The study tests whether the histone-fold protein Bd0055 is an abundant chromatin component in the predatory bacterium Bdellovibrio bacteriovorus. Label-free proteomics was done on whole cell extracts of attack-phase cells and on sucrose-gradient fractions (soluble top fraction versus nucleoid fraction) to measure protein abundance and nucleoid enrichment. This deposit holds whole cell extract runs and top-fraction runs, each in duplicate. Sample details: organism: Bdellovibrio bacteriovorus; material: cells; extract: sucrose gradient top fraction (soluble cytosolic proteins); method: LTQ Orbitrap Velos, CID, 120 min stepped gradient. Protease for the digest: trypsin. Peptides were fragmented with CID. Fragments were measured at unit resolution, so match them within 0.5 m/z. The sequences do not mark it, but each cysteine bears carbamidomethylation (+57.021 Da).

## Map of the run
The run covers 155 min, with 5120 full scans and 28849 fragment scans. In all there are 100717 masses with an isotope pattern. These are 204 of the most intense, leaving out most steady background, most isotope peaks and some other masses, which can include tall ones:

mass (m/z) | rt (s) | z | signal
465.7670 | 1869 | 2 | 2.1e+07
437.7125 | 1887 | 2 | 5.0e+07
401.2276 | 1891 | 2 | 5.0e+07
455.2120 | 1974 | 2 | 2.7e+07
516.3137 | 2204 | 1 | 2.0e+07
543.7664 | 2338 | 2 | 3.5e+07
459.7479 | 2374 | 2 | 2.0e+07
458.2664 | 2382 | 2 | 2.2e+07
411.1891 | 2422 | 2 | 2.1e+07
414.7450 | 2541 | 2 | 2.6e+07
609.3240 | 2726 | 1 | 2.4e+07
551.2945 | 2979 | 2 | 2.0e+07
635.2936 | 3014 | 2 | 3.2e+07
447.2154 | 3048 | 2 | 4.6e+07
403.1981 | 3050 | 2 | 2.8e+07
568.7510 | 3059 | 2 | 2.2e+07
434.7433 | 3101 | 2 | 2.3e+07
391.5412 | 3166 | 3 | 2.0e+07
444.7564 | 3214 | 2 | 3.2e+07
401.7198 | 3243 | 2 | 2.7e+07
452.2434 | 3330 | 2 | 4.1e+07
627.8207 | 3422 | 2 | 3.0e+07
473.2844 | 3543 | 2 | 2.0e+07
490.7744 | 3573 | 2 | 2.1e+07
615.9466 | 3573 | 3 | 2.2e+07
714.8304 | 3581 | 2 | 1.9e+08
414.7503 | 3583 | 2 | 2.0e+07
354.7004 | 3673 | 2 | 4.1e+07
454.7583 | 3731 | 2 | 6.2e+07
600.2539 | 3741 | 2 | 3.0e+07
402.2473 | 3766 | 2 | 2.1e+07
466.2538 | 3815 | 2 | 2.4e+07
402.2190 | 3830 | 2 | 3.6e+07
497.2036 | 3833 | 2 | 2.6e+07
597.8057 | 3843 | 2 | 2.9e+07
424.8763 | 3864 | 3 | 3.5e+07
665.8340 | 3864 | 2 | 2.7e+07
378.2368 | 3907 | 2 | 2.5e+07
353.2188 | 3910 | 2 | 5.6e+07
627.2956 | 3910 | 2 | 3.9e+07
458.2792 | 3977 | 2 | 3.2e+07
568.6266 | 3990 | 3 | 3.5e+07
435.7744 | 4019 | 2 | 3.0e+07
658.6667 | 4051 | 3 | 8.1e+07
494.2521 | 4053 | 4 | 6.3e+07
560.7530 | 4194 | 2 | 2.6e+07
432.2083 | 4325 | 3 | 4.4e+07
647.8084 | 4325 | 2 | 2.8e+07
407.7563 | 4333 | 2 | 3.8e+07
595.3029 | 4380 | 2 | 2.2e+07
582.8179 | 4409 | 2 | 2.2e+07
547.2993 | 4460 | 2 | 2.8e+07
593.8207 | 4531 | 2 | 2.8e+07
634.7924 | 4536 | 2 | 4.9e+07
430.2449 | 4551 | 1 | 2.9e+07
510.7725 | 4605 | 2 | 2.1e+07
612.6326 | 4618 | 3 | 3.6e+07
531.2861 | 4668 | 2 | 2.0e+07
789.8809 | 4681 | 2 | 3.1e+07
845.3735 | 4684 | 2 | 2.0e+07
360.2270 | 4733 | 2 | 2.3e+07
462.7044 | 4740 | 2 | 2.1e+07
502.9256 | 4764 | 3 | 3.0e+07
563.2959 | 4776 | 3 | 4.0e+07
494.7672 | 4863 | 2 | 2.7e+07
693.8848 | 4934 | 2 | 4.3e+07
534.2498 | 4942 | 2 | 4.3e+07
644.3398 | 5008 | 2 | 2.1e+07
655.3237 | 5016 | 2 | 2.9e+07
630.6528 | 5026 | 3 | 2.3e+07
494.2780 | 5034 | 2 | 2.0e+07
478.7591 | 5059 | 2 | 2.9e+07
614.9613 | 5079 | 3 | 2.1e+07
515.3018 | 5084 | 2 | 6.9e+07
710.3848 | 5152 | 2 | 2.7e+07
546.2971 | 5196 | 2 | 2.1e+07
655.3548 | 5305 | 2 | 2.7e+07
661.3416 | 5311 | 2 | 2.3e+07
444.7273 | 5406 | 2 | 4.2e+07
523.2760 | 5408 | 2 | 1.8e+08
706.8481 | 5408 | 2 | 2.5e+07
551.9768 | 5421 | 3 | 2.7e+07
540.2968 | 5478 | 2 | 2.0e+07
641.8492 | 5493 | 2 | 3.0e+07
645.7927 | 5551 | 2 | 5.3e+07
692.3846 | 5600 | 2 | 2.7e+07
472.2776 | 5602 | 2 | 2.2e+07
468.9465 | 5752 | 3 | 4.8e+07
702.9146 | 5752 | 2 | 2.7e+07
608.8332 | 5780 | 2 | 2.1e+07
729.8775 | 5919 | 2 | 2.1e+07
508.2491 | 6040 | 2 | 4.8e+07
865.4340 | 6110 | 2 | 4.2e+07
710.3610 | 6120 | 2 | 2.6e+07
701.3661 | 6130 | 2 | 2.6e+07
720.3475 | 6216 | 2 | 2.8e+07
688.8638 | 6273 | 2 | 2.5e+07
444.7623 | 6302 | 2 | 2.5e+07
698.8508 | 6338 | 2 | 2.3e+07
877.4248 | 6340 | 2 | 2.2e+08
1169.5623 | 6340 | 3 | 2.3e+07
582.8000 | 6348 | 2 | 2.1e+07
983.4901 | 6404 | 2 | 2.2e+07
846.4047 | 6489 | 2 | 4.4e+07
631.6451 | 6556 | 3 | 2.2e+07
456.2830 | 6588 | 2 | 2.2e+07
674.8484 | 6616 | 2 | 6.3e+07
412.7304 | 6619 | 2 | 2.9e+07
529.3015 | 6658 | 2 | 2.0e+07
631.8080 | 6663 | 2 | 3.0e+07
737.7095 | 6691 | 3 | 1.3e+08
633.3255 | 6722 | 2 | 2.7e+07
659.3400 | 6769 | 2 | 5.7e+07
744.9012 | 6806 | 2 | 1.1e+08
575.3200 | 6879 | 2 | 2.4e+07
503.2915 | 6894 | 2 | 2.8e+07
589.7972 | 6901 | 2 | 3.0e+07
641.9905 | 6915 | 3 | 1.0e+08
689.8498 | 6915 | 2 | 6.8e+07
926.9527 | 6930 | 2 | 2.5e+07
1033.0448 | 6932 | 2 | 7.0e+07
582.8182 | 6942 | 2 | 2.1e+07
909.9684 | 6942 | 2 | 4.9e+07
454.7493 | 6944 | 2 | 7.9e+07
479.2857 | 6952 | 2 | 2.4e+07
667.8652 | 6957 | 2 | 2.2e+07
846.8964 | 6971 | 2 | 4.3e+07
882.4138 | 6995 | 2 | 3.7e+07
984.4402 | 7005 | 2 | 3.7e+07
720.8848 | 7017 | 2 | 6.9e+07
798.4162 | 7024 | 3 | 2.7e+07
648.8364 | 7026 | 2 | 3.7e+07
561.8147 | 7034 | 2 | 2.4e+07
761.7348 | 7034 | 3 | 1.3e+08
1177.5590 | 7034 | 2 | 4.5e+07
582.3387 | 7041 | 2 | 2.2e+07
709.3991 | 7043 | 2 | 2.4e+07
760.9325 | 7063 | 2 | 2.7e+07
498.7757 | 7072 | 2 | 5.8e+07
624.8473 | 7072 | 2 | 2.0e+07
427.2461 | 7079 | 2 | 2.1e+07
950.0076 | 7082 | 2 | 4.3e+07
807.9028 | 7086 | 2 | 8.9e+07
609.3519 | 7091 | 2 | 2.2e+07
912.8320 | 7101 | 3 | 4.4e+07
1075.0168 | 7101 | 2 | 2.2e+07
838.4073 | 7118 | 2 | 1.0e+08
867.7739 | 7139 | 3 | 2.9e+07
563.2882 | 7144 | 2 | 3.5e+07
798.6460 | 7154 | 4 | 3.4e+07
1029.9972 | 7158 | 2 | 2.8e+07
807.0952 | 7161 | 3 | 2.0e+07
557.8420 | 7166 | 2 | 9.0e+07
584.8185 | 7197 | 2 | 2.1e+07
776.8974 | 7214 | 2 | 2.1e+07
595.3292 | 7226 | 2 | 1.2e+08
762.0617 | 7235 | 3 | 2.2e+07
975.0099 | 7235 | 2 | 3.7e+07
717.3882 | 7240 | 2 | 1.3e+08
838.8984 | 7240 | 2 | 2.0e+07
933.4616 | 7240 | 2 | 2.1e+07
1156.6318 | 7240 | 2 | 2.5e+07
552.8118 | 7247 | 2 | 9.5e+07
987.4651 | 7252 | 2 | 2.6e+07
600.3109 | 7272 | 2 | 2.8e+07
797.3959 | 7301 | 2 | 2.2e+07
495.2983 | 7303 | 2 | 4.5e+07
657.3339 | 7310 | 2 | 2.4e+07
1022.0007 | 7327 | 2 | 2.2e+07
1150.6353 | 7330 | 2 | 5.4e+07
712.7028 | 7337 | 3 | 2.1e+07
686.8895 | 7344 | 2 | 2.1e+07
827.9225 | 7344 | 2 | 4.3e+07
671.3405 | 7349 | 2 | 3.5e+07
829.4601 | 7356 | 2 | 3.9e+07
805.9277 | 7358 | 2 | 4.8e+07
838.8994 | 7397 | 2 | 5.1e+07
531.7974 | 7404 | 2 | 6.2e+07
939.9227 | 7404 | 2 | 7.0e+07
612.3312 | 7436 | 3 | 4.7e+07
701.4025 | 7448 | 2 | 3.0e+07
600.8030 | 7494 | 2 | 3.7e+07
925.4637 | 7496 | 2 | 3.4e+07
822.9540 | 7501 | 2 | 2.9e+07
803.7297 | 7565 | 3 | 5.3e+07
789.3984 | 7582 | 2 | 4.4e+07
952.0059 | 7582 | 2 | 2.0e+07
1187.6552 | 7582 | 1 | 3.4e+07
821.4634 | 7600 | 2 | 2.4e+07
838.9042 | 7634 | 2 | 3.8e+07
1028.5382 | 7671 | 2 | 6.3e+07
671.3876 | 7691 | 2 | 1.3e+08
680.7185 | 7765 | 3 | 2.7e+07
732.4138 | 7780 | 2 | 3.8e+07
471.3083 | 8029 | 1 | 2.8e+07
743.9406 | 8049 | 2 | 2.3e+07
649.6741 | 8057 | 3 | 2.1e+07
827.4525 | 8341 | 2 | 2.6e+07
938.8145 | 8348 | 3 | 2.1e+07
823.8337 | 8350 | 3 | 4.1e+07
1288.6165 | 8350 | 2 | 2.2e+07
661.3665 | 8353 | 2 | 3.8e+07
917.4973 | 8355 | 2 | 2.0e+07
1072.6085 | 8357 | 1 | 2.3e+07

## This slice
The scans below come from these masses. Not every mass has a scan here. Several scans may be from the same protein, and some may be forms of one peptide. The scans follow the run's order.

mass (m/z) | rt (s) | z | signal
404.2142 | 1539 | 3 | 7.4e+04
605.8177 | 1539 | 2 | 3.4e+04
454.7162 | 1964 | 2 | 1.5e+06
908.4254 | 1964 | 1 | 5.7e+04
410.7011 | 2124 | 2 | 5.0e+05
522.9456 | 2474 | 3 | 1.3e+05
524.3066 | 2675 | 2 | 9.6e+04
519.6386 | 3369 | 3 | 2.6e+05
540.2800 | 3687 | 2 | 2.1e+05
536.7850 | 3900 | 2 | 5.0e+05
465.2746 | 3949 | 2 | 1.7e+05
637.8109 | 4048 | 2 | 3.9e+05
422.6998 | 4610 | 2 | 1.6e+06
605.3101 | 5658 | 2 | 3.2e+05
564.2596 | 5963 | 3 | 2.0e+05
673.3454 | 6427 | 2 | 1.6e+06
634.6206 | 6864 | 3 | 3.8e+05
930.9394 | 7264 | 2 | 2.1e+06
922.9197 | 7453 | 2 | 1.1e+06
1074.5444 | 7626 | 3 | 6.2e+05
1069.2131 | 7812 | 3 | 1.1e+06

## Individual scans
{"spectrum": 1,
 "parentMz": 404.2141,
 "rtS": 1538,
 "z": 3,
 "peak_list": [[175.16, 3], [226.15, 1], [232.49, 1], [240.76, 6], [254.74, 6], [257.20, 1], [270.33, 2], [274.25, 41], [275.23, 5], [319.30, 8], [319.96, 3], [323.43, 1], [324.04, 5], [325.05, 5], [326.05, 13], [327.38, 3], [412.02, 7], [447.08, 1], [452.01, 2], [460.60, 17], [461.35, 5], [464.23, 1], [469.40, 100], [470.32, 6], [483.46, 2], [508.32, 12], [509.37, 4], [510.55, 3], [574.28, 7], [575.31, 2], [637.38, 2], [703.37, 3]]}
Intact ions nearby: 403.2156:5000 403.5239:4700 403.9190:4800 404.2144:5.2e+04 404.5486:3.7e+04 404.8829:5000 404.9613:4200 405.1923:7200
Interpreted peaks: 175.16: y1, 274.25: y2, 574.28: y5, 703.37: y6, 508.32: b4, 254.74: b4++, 637.38: b5, 319.30: b5++, 469.40: b8++, 460.60: b8-H2O++ or b8-NH3++, 509.37: b4 M+1, 575.31: y5 M+1
Match: RLTHENADVR
Confidence in the match: 0.99
Protein: Proline iminopeptidase (pip, Q6MHR0)

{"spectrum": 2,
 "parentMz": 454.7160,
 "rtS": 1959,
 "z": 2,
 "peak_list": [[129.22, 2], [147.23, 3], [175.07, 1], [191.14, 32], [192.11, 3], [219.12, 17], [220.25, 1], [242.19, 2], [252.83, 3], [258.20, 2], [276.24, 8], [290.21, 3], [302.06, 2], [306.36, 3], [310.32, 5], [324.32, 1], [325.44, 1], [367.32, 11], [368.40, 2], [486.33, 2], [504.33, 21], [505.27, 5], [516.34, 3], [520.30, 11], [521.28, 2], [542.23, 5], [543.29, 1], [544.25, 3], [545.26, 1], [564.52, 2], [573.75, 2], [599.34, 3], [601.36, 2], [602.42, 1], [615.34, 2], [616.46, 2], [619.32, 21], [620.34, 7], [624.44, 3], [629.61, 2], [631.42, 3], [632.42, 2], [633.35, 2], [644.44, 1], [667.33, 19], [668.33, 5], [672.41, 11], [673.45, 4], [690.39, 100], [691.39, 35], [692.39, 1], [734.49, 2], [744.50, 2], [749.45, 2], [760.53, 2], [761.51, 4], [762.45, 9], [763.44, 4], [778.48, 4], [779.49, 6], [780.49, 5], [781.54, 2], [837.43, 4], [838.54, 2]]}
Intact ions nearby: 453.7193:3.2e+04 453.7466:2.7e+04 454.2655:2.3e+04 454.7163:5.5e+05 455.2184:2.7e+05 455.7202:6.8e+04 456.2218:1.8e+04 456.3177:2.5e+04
Interpreted peaks: 147.23: y1, 367.32: y3, 504.33: y4, 252.83: y4++, 619.32: y5, 690.39: y6, 837.43: y7, 219.12: b2, 290.21: b3, 542.23: b5, 599.34: b6, 762.45: b7, 129.22: y1-H2O, 486.33: y4-H2O, 672.41: y6-H2O, 191.14: a2, 368.40: y3 M+1, 505.27: y4 M+1, 543.29: b5 M+1, 620.34: y5 M+1, 691.39: y6 M+1, 763.44: b7 M+1, 838.54: y7 M+1
Match: AFADHGYK
Confidence in the match: 0.99
Protein: Biosynthetic arginine decarboxylase (speA, Q6MQU4)

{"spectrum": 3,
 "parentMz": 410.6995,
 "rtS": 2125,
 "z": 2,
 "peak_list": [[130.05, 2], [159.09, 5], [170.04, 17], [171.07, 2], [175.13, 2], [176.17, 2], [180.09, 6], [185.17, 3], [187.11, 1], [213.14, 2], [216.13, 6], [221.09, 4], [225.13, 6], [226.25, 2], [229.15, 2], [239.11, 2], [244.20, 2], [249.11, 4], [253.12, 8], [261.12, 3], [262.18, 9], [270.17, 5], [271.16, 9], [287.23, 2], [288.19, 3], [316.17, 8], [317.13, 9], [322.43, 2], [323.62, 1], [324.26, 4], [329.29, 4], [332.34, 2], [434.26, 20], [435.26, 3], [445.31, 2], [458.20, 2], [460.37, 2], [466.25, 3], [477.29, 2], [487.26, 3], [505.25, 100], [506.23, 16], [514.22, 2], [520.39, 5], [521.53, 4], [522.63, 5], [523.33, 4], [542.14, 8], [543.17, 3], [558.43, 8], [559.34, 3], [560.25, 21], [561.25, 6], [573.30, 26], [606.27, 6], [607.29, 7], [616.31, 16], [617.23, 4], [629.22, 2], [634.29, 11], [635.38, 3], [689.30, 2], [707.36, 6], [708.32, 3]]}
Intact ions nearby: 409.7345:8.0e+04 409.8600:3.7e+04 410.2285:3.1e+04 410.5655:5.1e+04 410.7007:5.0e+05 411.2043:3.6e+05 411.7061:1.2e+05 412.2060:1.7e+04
Interpreted peaks: 175.13: y1, 262.18: y2, 434.26: y4, 505.25: y5, 253.12: y5++, 634.29: y6, 316.17: b2, 458.20: b4, 487.26: y5-H2O, 616.31: y6-H2O, 288.19: a2, 435.26: y4 M+1, 506.23: y5 M+1, 635.38: y6 M+1
Match: WEAATSR
Confidence in the match: 0.99
Protein: Proline iminopeptidase (pip, Q6MHR0)

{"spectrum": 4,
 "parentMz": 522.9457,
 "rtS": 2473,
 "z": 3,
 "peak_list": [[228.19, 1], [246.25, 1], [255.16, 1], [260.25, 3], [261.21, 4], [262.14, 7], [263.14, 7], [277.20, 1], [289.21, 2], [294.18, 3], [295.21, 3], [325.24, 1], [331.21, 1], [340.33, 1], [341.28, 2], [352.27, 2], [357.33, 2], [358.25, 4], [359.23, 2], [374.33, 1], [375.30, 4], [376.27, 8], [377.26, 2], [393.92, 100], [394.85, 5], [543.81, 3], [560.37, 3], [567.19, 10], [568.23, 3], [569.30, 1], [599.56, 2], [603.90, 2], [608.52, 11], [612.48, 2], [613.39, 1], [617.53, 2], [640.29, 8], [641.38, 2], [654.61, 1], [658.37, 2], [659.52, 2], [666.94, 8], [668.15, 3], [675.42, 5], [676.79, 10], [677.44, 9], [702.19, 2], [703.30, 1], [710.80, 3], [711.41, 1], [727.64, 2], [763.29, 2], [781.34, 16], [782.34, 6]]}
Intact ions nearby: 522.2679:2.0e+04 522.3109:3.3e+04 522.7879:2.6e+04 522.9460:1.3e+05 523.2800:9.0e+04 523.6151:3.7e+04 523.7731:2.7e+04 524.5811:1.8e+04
Interpreted peaks: 393.92: y7++, 543.81: y10++, 608.52: y11++, 676.79: y12++, 781.34: b7, 640.29: b11++, 675.42: b12++, 710.80: b13++, 567.19: a5 or b10-NH3++, 782.34: b7 M+1
Match: LTHENADVRLEAAK
Confidence in the match: 0.99
Protein: Proline iminopeptidase (pip, Q6MHR0)

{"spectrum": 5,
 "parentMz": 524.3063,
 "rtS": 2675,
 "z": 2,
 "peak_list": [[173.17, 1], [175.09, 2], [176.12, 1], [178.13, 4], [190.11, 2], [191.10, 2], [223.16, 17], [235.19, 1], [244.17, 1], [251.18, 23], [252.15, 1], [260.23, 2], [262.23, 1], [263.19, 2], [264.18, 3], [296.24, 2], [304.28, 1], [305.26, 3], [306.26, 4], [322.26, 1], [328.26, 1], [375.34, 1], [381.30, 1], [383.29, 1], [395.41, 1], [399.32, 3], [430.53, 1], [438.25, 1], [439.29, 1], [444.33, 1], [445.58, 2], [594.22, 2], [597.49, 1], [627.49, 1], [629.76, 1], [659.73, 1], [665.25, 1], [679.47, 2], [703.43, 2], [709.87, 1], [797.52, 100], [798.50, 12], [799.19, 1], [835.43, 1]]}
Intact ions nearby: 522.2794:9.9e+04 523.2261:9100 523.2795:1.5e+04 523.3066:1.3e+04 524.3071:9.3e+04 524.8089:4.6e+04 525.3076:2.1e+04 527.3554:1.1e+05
Interpreted peaks: no ion series assigned
Match: none found

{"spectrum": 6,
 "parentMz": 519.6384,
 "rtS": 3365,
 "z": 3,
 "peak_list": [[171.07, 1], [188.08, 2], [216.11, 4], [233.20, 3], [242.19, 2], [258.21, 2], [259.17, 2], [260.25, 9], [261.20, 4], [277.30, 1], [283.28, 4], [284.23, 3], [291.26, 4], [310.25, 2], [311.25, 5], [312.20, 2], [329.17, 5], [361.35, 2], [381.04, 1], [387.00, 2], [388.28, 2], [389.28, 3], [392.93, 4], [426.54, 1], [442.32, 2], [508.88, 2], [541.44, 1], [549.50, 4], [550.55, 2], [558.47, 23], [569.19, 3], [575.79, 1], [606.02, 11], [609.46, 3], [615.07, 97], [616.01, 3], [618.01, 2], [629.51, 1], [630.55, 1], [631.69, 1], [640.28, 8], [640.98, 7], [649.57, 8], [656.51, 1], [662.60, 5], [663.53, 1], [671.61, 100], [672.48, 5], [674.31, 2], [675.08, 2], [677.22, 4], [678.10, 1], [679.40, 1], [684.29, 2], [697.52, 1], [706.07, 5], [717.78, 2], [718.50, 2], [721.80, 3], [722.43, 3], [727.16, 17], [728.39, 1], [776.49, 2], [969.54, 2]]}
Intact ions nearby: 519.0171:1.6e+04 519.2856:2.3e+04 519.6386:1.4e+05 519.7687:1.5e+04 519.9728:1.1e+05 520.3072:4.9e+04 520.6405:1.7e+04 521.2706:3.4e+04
Interpreted peaks: 260.25: y2, 389.28: y3, 558.47: y9++, 615.07: y10++, 671.61: y11++, 216.11: b2, 329.17: b3, 442.32: b4, 649.57: b11++, 706.07: b12++, 606.02: y10-H2O++, 311.25: b3-H2O, 188.08: a2
Match: NTIIVVDRKEELK
Confidence in the match: 0.99
Protein: Biosynthetic arginine decarboxylase (speA, Q6MQU4)

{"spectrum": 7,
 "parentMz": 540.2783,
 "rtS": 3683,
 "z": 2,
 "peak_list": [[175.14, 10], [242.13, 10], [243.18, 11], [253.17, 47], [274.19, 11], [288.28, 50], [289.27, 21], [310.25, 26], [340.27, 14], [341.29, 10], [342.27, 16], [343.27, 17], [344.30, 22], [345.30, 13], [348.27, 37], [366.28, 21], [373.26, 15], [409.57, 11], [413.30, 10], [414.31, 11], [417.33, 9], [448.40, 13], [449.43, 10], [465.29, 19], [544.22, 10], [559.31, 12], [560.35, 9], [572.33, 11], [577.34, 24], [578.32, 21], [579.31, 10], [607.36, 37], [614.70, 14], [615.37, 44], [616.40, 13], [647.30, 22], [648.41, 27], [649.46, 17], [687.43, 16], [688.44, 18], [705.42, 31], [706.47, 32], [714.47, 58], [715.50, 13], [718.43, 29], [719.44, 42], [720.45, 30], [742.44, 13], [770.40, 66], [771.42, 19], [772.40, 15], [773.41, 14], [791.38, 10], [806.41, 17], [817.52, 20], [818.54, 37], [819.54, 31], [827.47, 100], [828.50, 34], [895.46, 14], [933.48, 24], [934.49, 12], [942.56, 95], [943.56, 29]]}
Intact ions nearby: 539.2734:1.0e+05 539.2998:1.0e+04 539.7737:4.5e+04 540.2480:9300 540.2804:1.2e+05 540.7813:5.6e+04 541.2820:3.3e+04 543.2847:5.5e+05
Interpreted peaks: 310.25: y2, 544.22: y4, 615.37: y5, 714.47: y6, 827.47: y7, 414.31: y7++, 942.56: y8, 253.17: b2, 366.28: b3, 465.29: b4, 607.36: b6, 770.40: b7, 933.48: b8, 348.27: b3-H2O, 616.40: y5 M+1, 715.50: y6 M+1, 771.42: b7 M+1, 828.50: y7 M+1, 934.49: b8 M+1, 943.56: y8 M+1
Match: HDLVAAYYK
Confidence in the match: 0.99
Protein: Proline iminopeptidase (pip, Q6MHR0)

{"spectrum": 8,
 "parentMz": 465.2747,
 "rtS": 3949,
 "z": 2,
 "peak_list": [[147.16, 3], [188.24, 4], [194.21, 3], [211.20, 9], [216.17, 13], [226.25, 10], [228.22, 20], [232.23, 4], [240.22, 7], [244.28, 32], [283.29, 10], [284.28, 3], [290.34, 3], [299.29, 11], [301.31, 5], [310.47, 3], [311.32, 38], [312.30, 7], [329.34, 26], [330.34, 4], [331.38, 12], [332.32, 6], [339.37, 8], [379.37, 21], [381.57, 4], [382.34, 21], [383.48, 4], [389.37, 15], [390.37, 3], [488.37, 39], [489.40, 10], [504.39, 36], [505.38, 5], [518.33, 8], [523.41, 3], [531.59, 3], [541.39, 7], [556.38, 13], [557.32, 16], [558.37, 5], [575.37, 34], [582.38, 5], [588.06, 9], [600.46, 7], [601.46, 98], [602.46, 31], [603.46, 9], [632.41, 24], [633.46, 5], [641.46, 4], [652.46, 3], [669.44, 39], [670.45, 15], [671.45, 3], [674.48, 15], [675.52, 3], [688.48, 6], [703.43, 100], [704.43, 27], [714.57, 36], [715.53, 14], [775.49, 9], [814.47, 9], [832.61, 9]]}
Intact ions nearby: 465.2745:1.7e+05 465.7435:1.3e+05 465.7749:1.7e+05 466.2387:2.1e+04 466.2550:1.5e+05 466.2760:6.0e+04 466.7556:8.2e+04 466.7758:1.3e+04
Interpreted peaks: 290.34: y2, 389.37: y3, 488.37: y4, 601.46: y5, 714.57: y6, 216.17: b2, 329.34: b3, 541.39: b5, 311.32: b3-H2O, 523.41: b5-H2O, 188.24: a2, 390.37: y3 M+1, 489.40: y4 M+1, 602.46: y5 M+1, 715.53: y6 M+1
Match: NTIIVVDR
Confidence in the match: 0.95
Protein: Biosynthetic arginine decarboxylase (speA, Q6MQU4)

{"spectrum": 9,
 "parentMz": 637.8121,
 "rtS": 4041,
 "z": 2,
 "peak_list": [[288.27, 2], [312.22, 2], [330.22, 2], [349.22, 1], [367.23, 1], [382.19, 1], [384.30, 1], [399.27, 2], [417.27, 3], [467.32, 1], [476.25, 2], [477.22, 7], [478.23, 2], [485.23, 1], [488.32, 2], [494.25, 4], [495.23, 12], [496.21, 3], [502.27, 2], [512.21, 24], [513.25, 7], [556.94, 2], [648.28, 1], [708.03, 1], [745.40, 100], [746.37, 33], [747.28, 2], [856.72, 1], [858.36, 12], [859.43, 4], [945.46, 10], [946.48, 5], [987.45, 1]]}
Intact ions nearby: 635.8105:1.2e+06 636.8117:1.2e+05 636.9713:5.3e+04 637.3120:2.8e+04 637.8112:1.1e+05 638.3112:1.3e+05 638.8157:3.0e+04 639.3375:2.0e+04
Interpreted peaks: 288.27: y2, 488.32: y4, 745.40: y6, 945.46: y8, 858.36: b9, 987.45: b10, 556.94: y10-H2O++, 512.21: b6-H2O, 746.37: y6 M+1, 859.43: b9 M+1, 946.48: y8 M+1
Match: GSGQSLPCAELR
Confidence in the match: 0.99
Protein: Proline iminopeptidase (pip, Q6MHR0)

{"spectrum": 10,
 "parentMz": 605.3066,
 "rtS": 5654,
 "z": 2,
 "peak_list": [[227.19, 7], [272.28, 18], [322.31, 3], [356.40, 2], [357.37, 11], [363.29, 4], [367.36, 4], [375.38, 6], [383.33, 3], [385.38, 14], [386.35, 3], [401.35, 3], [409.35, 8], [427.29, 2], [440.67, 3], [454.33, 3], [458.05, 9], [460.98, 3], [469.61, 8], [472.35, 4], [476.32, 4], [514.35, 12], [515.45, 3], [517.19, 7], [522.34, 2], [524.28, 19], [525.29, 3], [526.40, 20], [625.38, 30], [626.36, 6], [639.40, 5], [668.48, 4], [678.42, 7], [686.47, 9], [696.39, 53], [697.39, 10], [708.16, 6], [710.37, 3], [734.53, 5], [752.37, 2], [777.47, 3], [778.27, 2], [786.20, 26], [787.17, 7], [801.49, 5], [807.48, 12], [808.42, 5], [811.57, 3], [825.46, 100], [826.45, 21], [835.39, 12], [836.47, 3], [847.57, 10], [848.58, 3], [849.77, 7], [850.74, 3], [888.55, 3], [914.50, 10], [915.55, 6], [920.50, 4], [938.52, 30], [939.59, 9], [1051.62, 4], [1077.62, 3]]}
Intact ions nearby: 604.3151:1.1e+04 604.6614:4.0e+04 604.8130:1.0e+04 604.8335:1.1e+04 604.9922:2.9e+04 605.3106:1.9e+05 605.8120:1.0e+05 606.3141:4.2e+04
Interpreted peaks: 322.31: y2, 409.35: y3, 524.28: y4, 625.38: y5, 696.39: y6, 825.46: y7, 938.52: y8, 1051.62: y9, 526.40: y9++, 272.28: b3, 385.38: b4, 514.35: b5, 686.47: b7, 801.49: b8, 888.55: b9, 678.42: y6-H2O, 807.48: y7-H2O, 920.50: y8-H2O, 367.36: b4-H2O, 668.48: b7-H2O, 357.37: a4, 386.35: b4 M+1, 515.45: b5 M+1, 525.29: y4 M+1, 626.36: y5 M+1, 697.39: y6 M+1, 826.45: y7 M+1, 939.59: y8 M+1
Match: SALIEATDSFR
Confidence in the match: 0.99
Protein: Proline iminopeptidase (pip, Q6MHR0)

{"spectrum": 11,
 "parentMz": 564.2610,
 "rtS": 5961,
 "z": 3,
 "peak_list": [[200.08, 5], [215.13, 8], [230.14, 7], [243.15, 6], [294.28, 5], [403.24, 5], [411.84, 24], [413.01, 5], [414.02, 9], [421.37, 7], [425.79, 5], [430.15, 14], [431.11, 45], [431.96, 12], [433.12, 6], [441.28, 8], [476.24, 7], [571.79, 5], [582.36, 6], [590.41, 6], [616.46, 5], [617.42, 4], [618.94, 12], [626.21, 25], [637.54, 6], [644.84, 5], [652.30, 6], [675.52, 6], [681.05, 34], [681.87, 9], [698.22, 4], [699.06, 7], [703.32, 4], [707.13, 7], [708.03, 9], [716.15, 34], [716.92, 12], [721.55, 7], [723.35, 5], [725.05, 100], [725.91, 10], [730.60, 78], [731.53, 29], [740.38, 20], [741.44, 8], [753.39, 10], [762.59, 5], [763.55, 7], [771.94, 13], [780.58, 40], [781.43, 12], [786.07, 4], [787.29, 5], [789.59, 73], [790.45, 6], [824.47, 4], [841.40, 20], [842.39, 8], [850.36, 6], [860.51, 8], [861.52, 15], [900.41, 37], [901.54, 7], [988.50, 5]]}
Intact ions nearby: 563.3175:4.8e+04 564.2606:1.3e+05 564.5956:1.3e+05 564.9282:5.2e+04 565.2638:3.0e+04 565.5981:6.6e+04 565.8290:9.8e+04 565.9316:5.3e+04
Interpreted peaks: 294.28: y2, 441.28: y3, 740.38: y6, 841.40: y7, 421.37: y7++, 988.50: y8, 644.84: y10++, 725.05: y11++, 789.59: y12++, 243.15: b2, 403.24: b3, 703.32: b5, 850.36: b6, 425.79: b6++, 476.24: b7++, 590.41: b9++, 215.13: a2, 626.21: y5 or b10++, 741.44: y6 M+1, 842.39: y7 M+1
Match: IECHYFTNNAFFK
Confidence in the match: 0.99
Protein: Proline iminopeptidase (pip, Q6MHR0)

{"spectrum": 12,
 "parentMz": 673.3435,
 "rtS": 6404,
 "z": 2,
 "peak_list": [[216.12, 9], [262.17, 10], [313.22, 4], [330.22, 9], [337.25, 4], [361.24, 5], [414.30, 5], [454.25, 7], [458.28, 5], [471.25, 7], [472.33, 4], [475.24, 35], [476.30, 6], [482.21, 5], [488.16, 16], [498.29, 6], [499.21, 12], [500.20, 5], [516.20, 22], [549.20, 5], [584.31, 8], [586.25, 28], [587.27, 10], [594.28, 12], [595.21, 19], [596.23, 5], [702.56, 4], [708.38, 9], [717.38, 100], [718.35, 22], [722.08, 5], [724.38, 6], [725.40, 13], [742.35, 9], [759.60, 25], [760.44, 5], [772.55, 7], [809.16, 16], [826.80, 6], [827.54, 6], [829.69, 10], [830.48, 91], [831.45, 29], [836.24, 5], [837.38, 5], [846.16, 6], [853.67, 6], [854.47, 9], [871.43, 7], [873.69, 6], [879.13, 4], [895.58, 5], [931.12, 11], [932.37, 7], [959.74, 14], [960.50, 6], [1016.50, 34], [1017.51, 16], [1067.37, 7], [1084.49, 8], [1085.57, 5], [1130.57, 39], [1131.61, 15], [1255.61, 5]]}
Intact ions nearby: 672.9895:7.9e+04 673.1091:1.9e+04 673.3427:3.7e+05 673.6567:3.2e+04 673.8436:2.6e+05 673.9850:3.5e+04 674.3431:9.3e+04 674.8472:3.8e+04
Interpreted peaks: 262.17: y2, 361.24: y3, 475.24: y4, 717.38: y6, 830.48: y7, 1016.50: y8, 1130.57: y9, 216.12: b2, 330.22: b3, 516.20: b4, 742.35: b6, 871.43: b7, 1084.49: b9, 458.28: y4-NH3, 586.25: y5-H2O, 313.22: b3-NH3, 498.29: b4-H2O, 499.21: b4-NH3, 724.38: b6-H2O, 725.40: b6-NH3, 854.47: b7-NH3, 488.16: a4, 476.30: y4 M+1, 500.20: b4-NH3 M+1, 718.35: y6 M+1, 831.45: y7 M+1, 1017.51: y8 M+1, 1085.57: b9 M+1, 1131.61: y9 M+1
Match: TNNWLLENVDK
Confidence in the match: 0.99
Protein: Proline iminopeptidase (pip, Q6MHR0)

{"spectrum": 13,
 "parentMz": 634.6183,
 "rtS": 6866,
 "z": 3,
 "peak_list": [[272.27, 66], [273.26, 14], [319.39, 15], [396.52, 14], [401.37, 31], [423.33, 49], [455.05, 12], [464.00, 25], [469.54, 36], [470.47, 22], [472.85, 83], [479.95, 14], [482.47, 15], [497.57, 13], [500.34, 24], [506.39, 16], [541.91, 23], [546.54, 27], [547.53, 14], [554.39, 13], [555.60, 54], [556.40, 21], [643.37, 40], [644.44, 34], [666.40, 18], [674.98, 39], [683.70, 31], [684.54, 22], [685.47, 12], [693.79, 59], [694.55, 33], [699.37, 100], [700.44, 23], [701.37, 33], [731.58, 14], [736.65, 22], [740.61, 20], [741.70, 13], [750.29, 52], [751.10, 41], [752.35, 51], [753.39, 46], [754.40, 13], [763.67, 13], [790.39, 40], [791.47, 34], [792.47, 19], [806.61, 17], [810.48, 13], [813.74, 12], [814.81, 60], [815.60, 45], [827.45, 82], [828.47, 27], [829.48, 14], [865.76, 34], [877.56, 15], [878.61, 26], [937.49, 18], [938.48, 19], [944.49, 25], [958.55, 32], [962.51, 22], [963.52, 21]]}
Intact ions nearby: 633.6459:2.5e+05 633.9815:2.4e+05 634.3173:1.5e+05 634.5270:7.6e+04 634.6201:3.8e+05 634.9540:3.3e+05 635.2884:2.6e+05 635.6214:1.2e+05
Interpreted peaks: 423.33: y3, 699.37: y5, 827.45: y6, 958.55: y7, 479.95: y7++, 674.98: y10++, 554.39: b5, 701.37: b6, 944.49: b8, 472.85: b8++, 683.70: b11++, 740.61: b12++, 878.61: b14++, 810.48: y6-NH3, 731.58: y11++ or b12-H2O++, 700.44: y5 M+1, 828.47: y6 M+1
Match: TDHSIM(ox)QDMQYIFEK
Confidence in the match: 0.99
Protein: Biosynthetic arginine decarboxylase (speA, Q6MQU4)

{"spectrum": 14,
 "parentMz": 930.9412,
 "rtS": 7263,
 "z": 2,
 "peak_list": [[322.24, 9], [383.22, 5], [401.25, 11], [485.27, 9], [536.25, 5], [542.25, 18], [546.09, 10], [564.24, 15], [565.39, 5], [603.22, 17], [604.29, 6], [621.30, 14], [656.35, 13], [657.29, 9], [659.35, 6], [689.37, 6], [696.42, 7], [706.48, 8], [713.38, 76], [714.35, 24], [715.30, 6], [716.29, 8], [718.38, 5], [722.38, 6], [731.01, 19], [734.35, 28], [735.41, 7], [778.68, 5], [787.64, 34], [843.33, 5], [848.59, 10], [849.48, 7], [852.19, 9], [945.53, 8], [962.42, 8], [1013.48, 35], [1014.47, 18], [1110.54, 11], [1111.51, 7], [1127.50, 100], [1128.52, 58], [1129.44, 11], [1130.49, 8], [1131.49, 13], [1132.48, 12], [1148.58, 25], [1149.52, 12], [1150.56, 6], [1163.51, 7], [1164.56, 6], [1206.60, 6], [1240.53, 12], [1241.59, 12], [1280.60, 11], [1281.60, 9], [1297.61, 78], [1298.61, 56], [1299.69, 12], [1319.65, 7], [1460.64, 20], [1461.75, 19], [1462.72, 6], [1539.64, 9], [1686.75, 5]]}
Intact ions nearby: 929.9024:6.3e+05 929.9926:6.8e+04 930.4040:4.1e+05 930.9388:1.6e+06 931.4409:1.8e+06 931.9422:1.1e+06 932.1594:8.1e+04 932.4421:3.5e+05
Interpreted peaks: 322.24: y2, 485.27: y3, 542.25: y4, 656.35: y5, 713.38: y6, 1013.48: y8, 1127.50: y9, 1240.53: y10, 1297.61: y11, 1460.64: y12, 731.01: y12++, 787.64: y13++, 852.19: y14++, 401.25: b4, 564.24: b5, 621.30: b6, 734.35: b7, 962.42: b9, 1148.58: b10, 1319.65: b12, 1539.64: b14, 1686.75: b15, 696.42: y6-NH3, 1110.54: y9-NH3, 1280.60: y11-NH3, 383.22: b4-H2O, 603.22: b6-H2O, 716.29: b7-H2O, 945.53: b9-NH3, 1131.49: b10-NH3, 536.25: a5, 706.48: a7, 565.39: b5 M+1, 714.35: y6 M+1, 735.41: b7 M+1, 1014.47: y8 M+1, 1111.51: y9-NH3 M+1, 1128.52: y9 M+1, 1132.48: b10-NH3 M+1, 1149.52: b10 M+1, 1241.59: y10 M+1, 1281.60: y11-NH3 M+1, 1298.61: y11 M+1, 1461.75: y12 M+1
Match: SAELYGINNWGNGYFR
Confidence in the match: 0.99
Protein: Biosynthetic arginine decarboxylase (speA, Q6MQU4)

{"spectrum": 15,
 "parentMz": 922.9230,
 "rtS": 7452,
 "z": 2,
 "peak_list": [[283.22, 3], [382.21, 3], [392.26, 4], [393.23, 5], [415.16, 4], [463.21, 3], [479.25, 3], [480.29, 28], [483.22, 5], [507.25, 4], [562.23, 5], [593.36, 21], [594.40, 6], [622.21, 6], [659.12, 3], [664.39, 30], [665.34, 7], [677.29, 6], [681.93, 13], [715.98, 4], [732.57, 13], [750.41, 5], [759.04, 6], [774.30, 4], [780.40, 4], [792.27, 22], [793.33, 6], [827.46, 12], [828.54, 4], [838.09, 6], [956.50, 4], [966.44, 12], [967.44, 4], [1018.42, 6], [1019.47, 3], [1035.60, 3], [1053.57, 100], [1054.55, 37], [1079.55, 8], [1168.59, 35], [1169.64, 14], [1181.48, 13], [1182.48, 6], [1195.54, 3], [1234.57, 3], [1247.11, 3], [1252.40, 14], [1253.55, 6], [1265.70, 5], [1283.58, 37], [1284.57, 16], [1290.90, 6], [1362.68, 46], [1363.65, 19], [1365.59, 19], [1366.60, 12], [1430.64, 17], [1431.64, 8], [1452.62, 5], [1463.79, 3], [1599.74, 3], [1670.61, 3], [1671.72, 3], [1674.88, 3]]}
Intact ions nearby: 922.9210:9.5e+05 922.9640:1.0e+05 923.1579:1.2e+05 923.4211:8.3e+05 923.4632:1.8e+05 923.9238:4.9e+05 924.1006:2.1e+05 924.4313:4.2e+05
Interpreted peaks: 393.23: y3, 480.29: y4, 593.36: y5, 664.39: y6, 827.46: y7, 956.50: y8, 1053.57: y9, 1168.59: y10, 1283.58: y11, 1430.64: y12, 715.98: y12++, 780.40: y13++, 1674.88: y14, 838.09: y14++, 415.16: b4, 562.23: b5, 677.29: b6, 792.27: b7, 1018.42: b9, 1181.48: b10, 1252.40: b11, 1365.59: b12, 1452.62: b13, 1599.74: b14, 1670.61: b15, 463.21: y4-NH3, 1035.60: y9-H2O, 1265.70: y11-H2O, 774.30: b7-H2O, 1234.57: b11-H2O, 594.40: y5 M+1, 665.34: y6 M+1, 793.33: b7 M+1, 828.54: y7 M+1, 1019.47: b9 M+1, 1054.55: y9 M+1, 1169.64: y10 M+1, 1182.48: b10 M+1, 1253.55: b11 M+1, 1284.57: y11 M+1, 1366.60: b12 M+1, 1431.64: y12 M+1, 1671.72: b15 M+1
Match: AVDEFDDPEYALSFAR
Confidence in the match: 0.99
Protein: Proline iminopeptidase (pip, Q6MHR0)

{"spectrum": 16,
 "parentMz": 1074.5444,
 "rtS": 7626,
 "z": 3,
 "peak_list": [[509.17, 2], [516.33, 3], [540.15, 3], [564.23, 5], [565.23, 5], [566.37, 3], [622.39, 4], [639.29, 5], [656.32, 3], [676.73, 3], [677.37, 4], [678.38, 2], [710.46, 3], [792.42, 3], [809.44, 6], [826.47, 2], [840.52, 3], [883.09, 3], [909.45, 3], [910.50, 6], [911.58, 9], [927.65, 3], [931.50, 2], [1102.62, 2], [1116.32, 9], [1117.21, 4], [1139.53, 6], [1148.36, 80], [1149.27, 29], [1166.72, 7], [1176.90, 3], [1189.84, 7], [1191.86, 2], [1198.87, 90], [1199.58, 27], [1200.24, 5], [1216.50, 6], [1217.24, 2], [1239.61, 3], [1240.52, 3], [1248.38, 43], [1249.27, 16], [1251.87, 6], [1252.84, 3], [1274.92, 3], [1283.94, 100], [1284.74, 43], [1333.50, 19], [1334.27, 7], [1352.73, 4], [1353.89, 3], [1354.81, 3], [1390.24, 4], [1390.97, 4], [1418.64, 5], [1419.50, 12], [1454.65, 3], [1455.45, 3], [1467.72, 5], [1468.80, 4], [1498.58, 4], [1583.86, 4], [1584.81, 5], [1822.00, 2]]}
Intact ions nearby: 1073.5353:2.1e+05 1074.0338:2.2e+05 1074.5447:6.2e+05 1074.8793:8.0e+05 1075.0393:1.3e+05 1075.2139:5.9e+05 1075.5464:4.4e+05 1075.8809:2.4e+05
Interpreted peaks: 516.33: y4, 1102.62: y9, 1239.61: y10, 1352.73: y11, 1467.72: y12, 883.09: y15++, 1822.00: y16, 911.58: y16++, 1148.36: y21++, 1198.87: y22++, 1248.38: y23++, 1283.94: y24++, 1333.50: y25++, 1390.24: y26++, 1418.64: y27++, 656.32: b7, 826.47: b9, 540.15: b6-NH3, 639.29: b7-NH3, 809.44: b9-NH3, 909.45: b10-H2O, 910.50: b10-NH3, 1116.32: b23-H2O++, 1468.80: y12 M+1
Match: INSAGNVAVTPM(ox)GATGPTVDLHELTQDLLDR
Confidence in the match: 0.99
Protein: Biosynthetic arginine decarboxylase (speA, Q6MQU4)

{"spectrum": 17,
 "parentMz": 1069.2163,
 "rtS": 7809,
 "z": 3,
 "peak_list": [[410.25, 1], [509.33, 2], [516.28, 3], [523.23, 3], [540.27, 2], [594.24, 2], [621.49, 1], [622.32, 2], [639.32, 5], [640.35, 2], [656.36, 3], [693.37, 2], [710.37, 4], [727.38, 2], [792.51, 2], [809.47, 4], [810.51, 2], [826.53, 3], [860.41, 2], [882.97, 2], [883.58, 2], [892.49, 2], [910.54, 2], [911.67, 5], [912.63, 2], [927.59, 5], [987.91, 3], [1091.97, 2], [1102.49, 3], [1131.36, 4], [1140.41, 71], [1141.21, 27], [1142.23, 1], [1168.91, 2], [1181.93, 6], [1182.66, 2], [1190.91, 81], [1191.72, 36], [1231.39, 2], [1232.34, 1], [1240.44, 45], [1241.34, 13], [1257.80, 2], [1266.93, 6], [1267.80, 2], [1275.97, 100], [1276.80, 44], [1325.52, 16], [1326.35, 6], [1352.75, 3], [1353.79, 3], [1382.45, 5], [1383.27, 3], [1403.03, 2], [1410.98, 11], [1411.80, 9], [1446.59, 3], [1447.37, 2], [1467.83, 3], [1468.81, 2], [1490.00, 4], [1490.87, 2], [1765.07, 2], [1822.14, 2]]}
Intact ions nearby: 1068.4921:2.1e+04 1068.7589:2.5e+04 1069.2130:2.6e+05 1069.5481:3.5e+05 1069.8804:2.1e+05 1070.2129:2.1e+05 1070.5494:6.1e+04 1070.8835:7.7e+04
Relative to scan 16, this peptide measures about 15.98 Da lighter. Shared peaks include that scan's b7, b9, y4, y9, y11, y12, y15++ and y16++. Moved by the same mass, divided by the ion's charge: that scan's y21++ to 1140.41, y22++ to 1190.91, y23++ to 1240.44, y24++ to 1275.97, y25++ to 1325.52.
Interpreted peaks: 516.28: y4, 1102.49: y9, 1352.75: y11, 1467.83: y12, 882.97: y15++, 911.67: y16++, 1140.41: y21++, 1190.91: y22++, 1240.44: y23++, 1275.97: y24++, 1325.52: y25++, 1382.45: y26++, 1410.98: y27++, 1446.59: y28++, 1490.00: y29++, 656.36: b7, 727.38: b8, 826.53: b9, 540.27: b6-NH3, 639.32: b7-NH3, 710.37: b8-NH3, 809.47: b9-NH3, 910.54: b10-NH3, 640.35: b7-NH3 M+1, 810.51: b9-NH3 M+1, 1353.79: y11 M+1, 1468.81: y12 M+1
Match: INSAGNVAVTPMGATGPTVDLHELTQDLLDR
Confidence in the match: 0.99
Protein: Biosynthetic arginine decarboxylase (speA, Q6MQU4)

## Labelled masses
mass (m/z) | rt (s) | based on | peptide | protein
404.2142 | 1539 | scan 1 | RLTHENADVR | pip
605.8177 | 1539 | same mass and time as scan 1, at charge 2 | RLTHENADVR | pip
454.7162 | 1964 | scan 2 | AFADHGYK | speA
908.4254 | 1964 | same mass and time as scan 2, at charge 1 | AFADHGYK | speA
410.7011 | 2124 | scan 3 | WEAATSR | pip
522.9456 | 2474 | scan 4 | LTHENADVRLEAAK | pip
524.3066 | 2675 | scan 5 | unassigned | -
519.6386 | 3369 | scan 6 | NTIIVVDRKEELK | speA
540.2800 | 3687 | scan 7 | HDLVAAYYK | pip
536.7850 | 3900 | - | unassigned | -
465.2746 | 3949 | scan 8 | NTIIVVDR | speA
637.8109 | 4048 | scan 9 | GSGQSLPCAELR | pip
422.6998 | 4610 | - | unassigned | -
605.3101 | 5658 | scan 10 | SALIEATDSFR | pip
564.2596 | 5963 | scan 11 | IECHYFTNNAFFK | pip
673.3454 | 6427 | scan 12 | TNNWLLENVDK | pip
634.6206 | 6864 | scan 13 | TDHSIM(ox)QDMQYIFEK | speA
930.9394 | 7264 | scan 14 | SAELYGINNWGNGYFR | speA
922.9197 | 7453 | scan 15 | AVDEFDDPEYALSFAR | pip
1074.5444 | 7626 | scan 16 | INSAGNVAVTPM(ox)GATGPTVDLHELTQDLLDR | speA
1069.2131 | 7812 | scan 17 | INSAGNVAVTPMGATGPTVDLHELTQDLLDR | speA

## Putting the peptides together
- Scans 1, 3, 4, 7, 9, 10, 11, 12 and 15: 9 peptides of Proline iminopeptidase (pip, Q6MHR0). These scans cover residues 70-81, 172-195, 200-206, 213-252 and 303-313 of its 315 residues.
- Scans 2, 6, 8, 13, 14, 16 and 17: 6 peptides of Biosynthetic arginine decarboxylase (speA, Q6MQU4). These scans cover residues 37-83, 111-118, 195-207 and 396-410 of its 662 residues.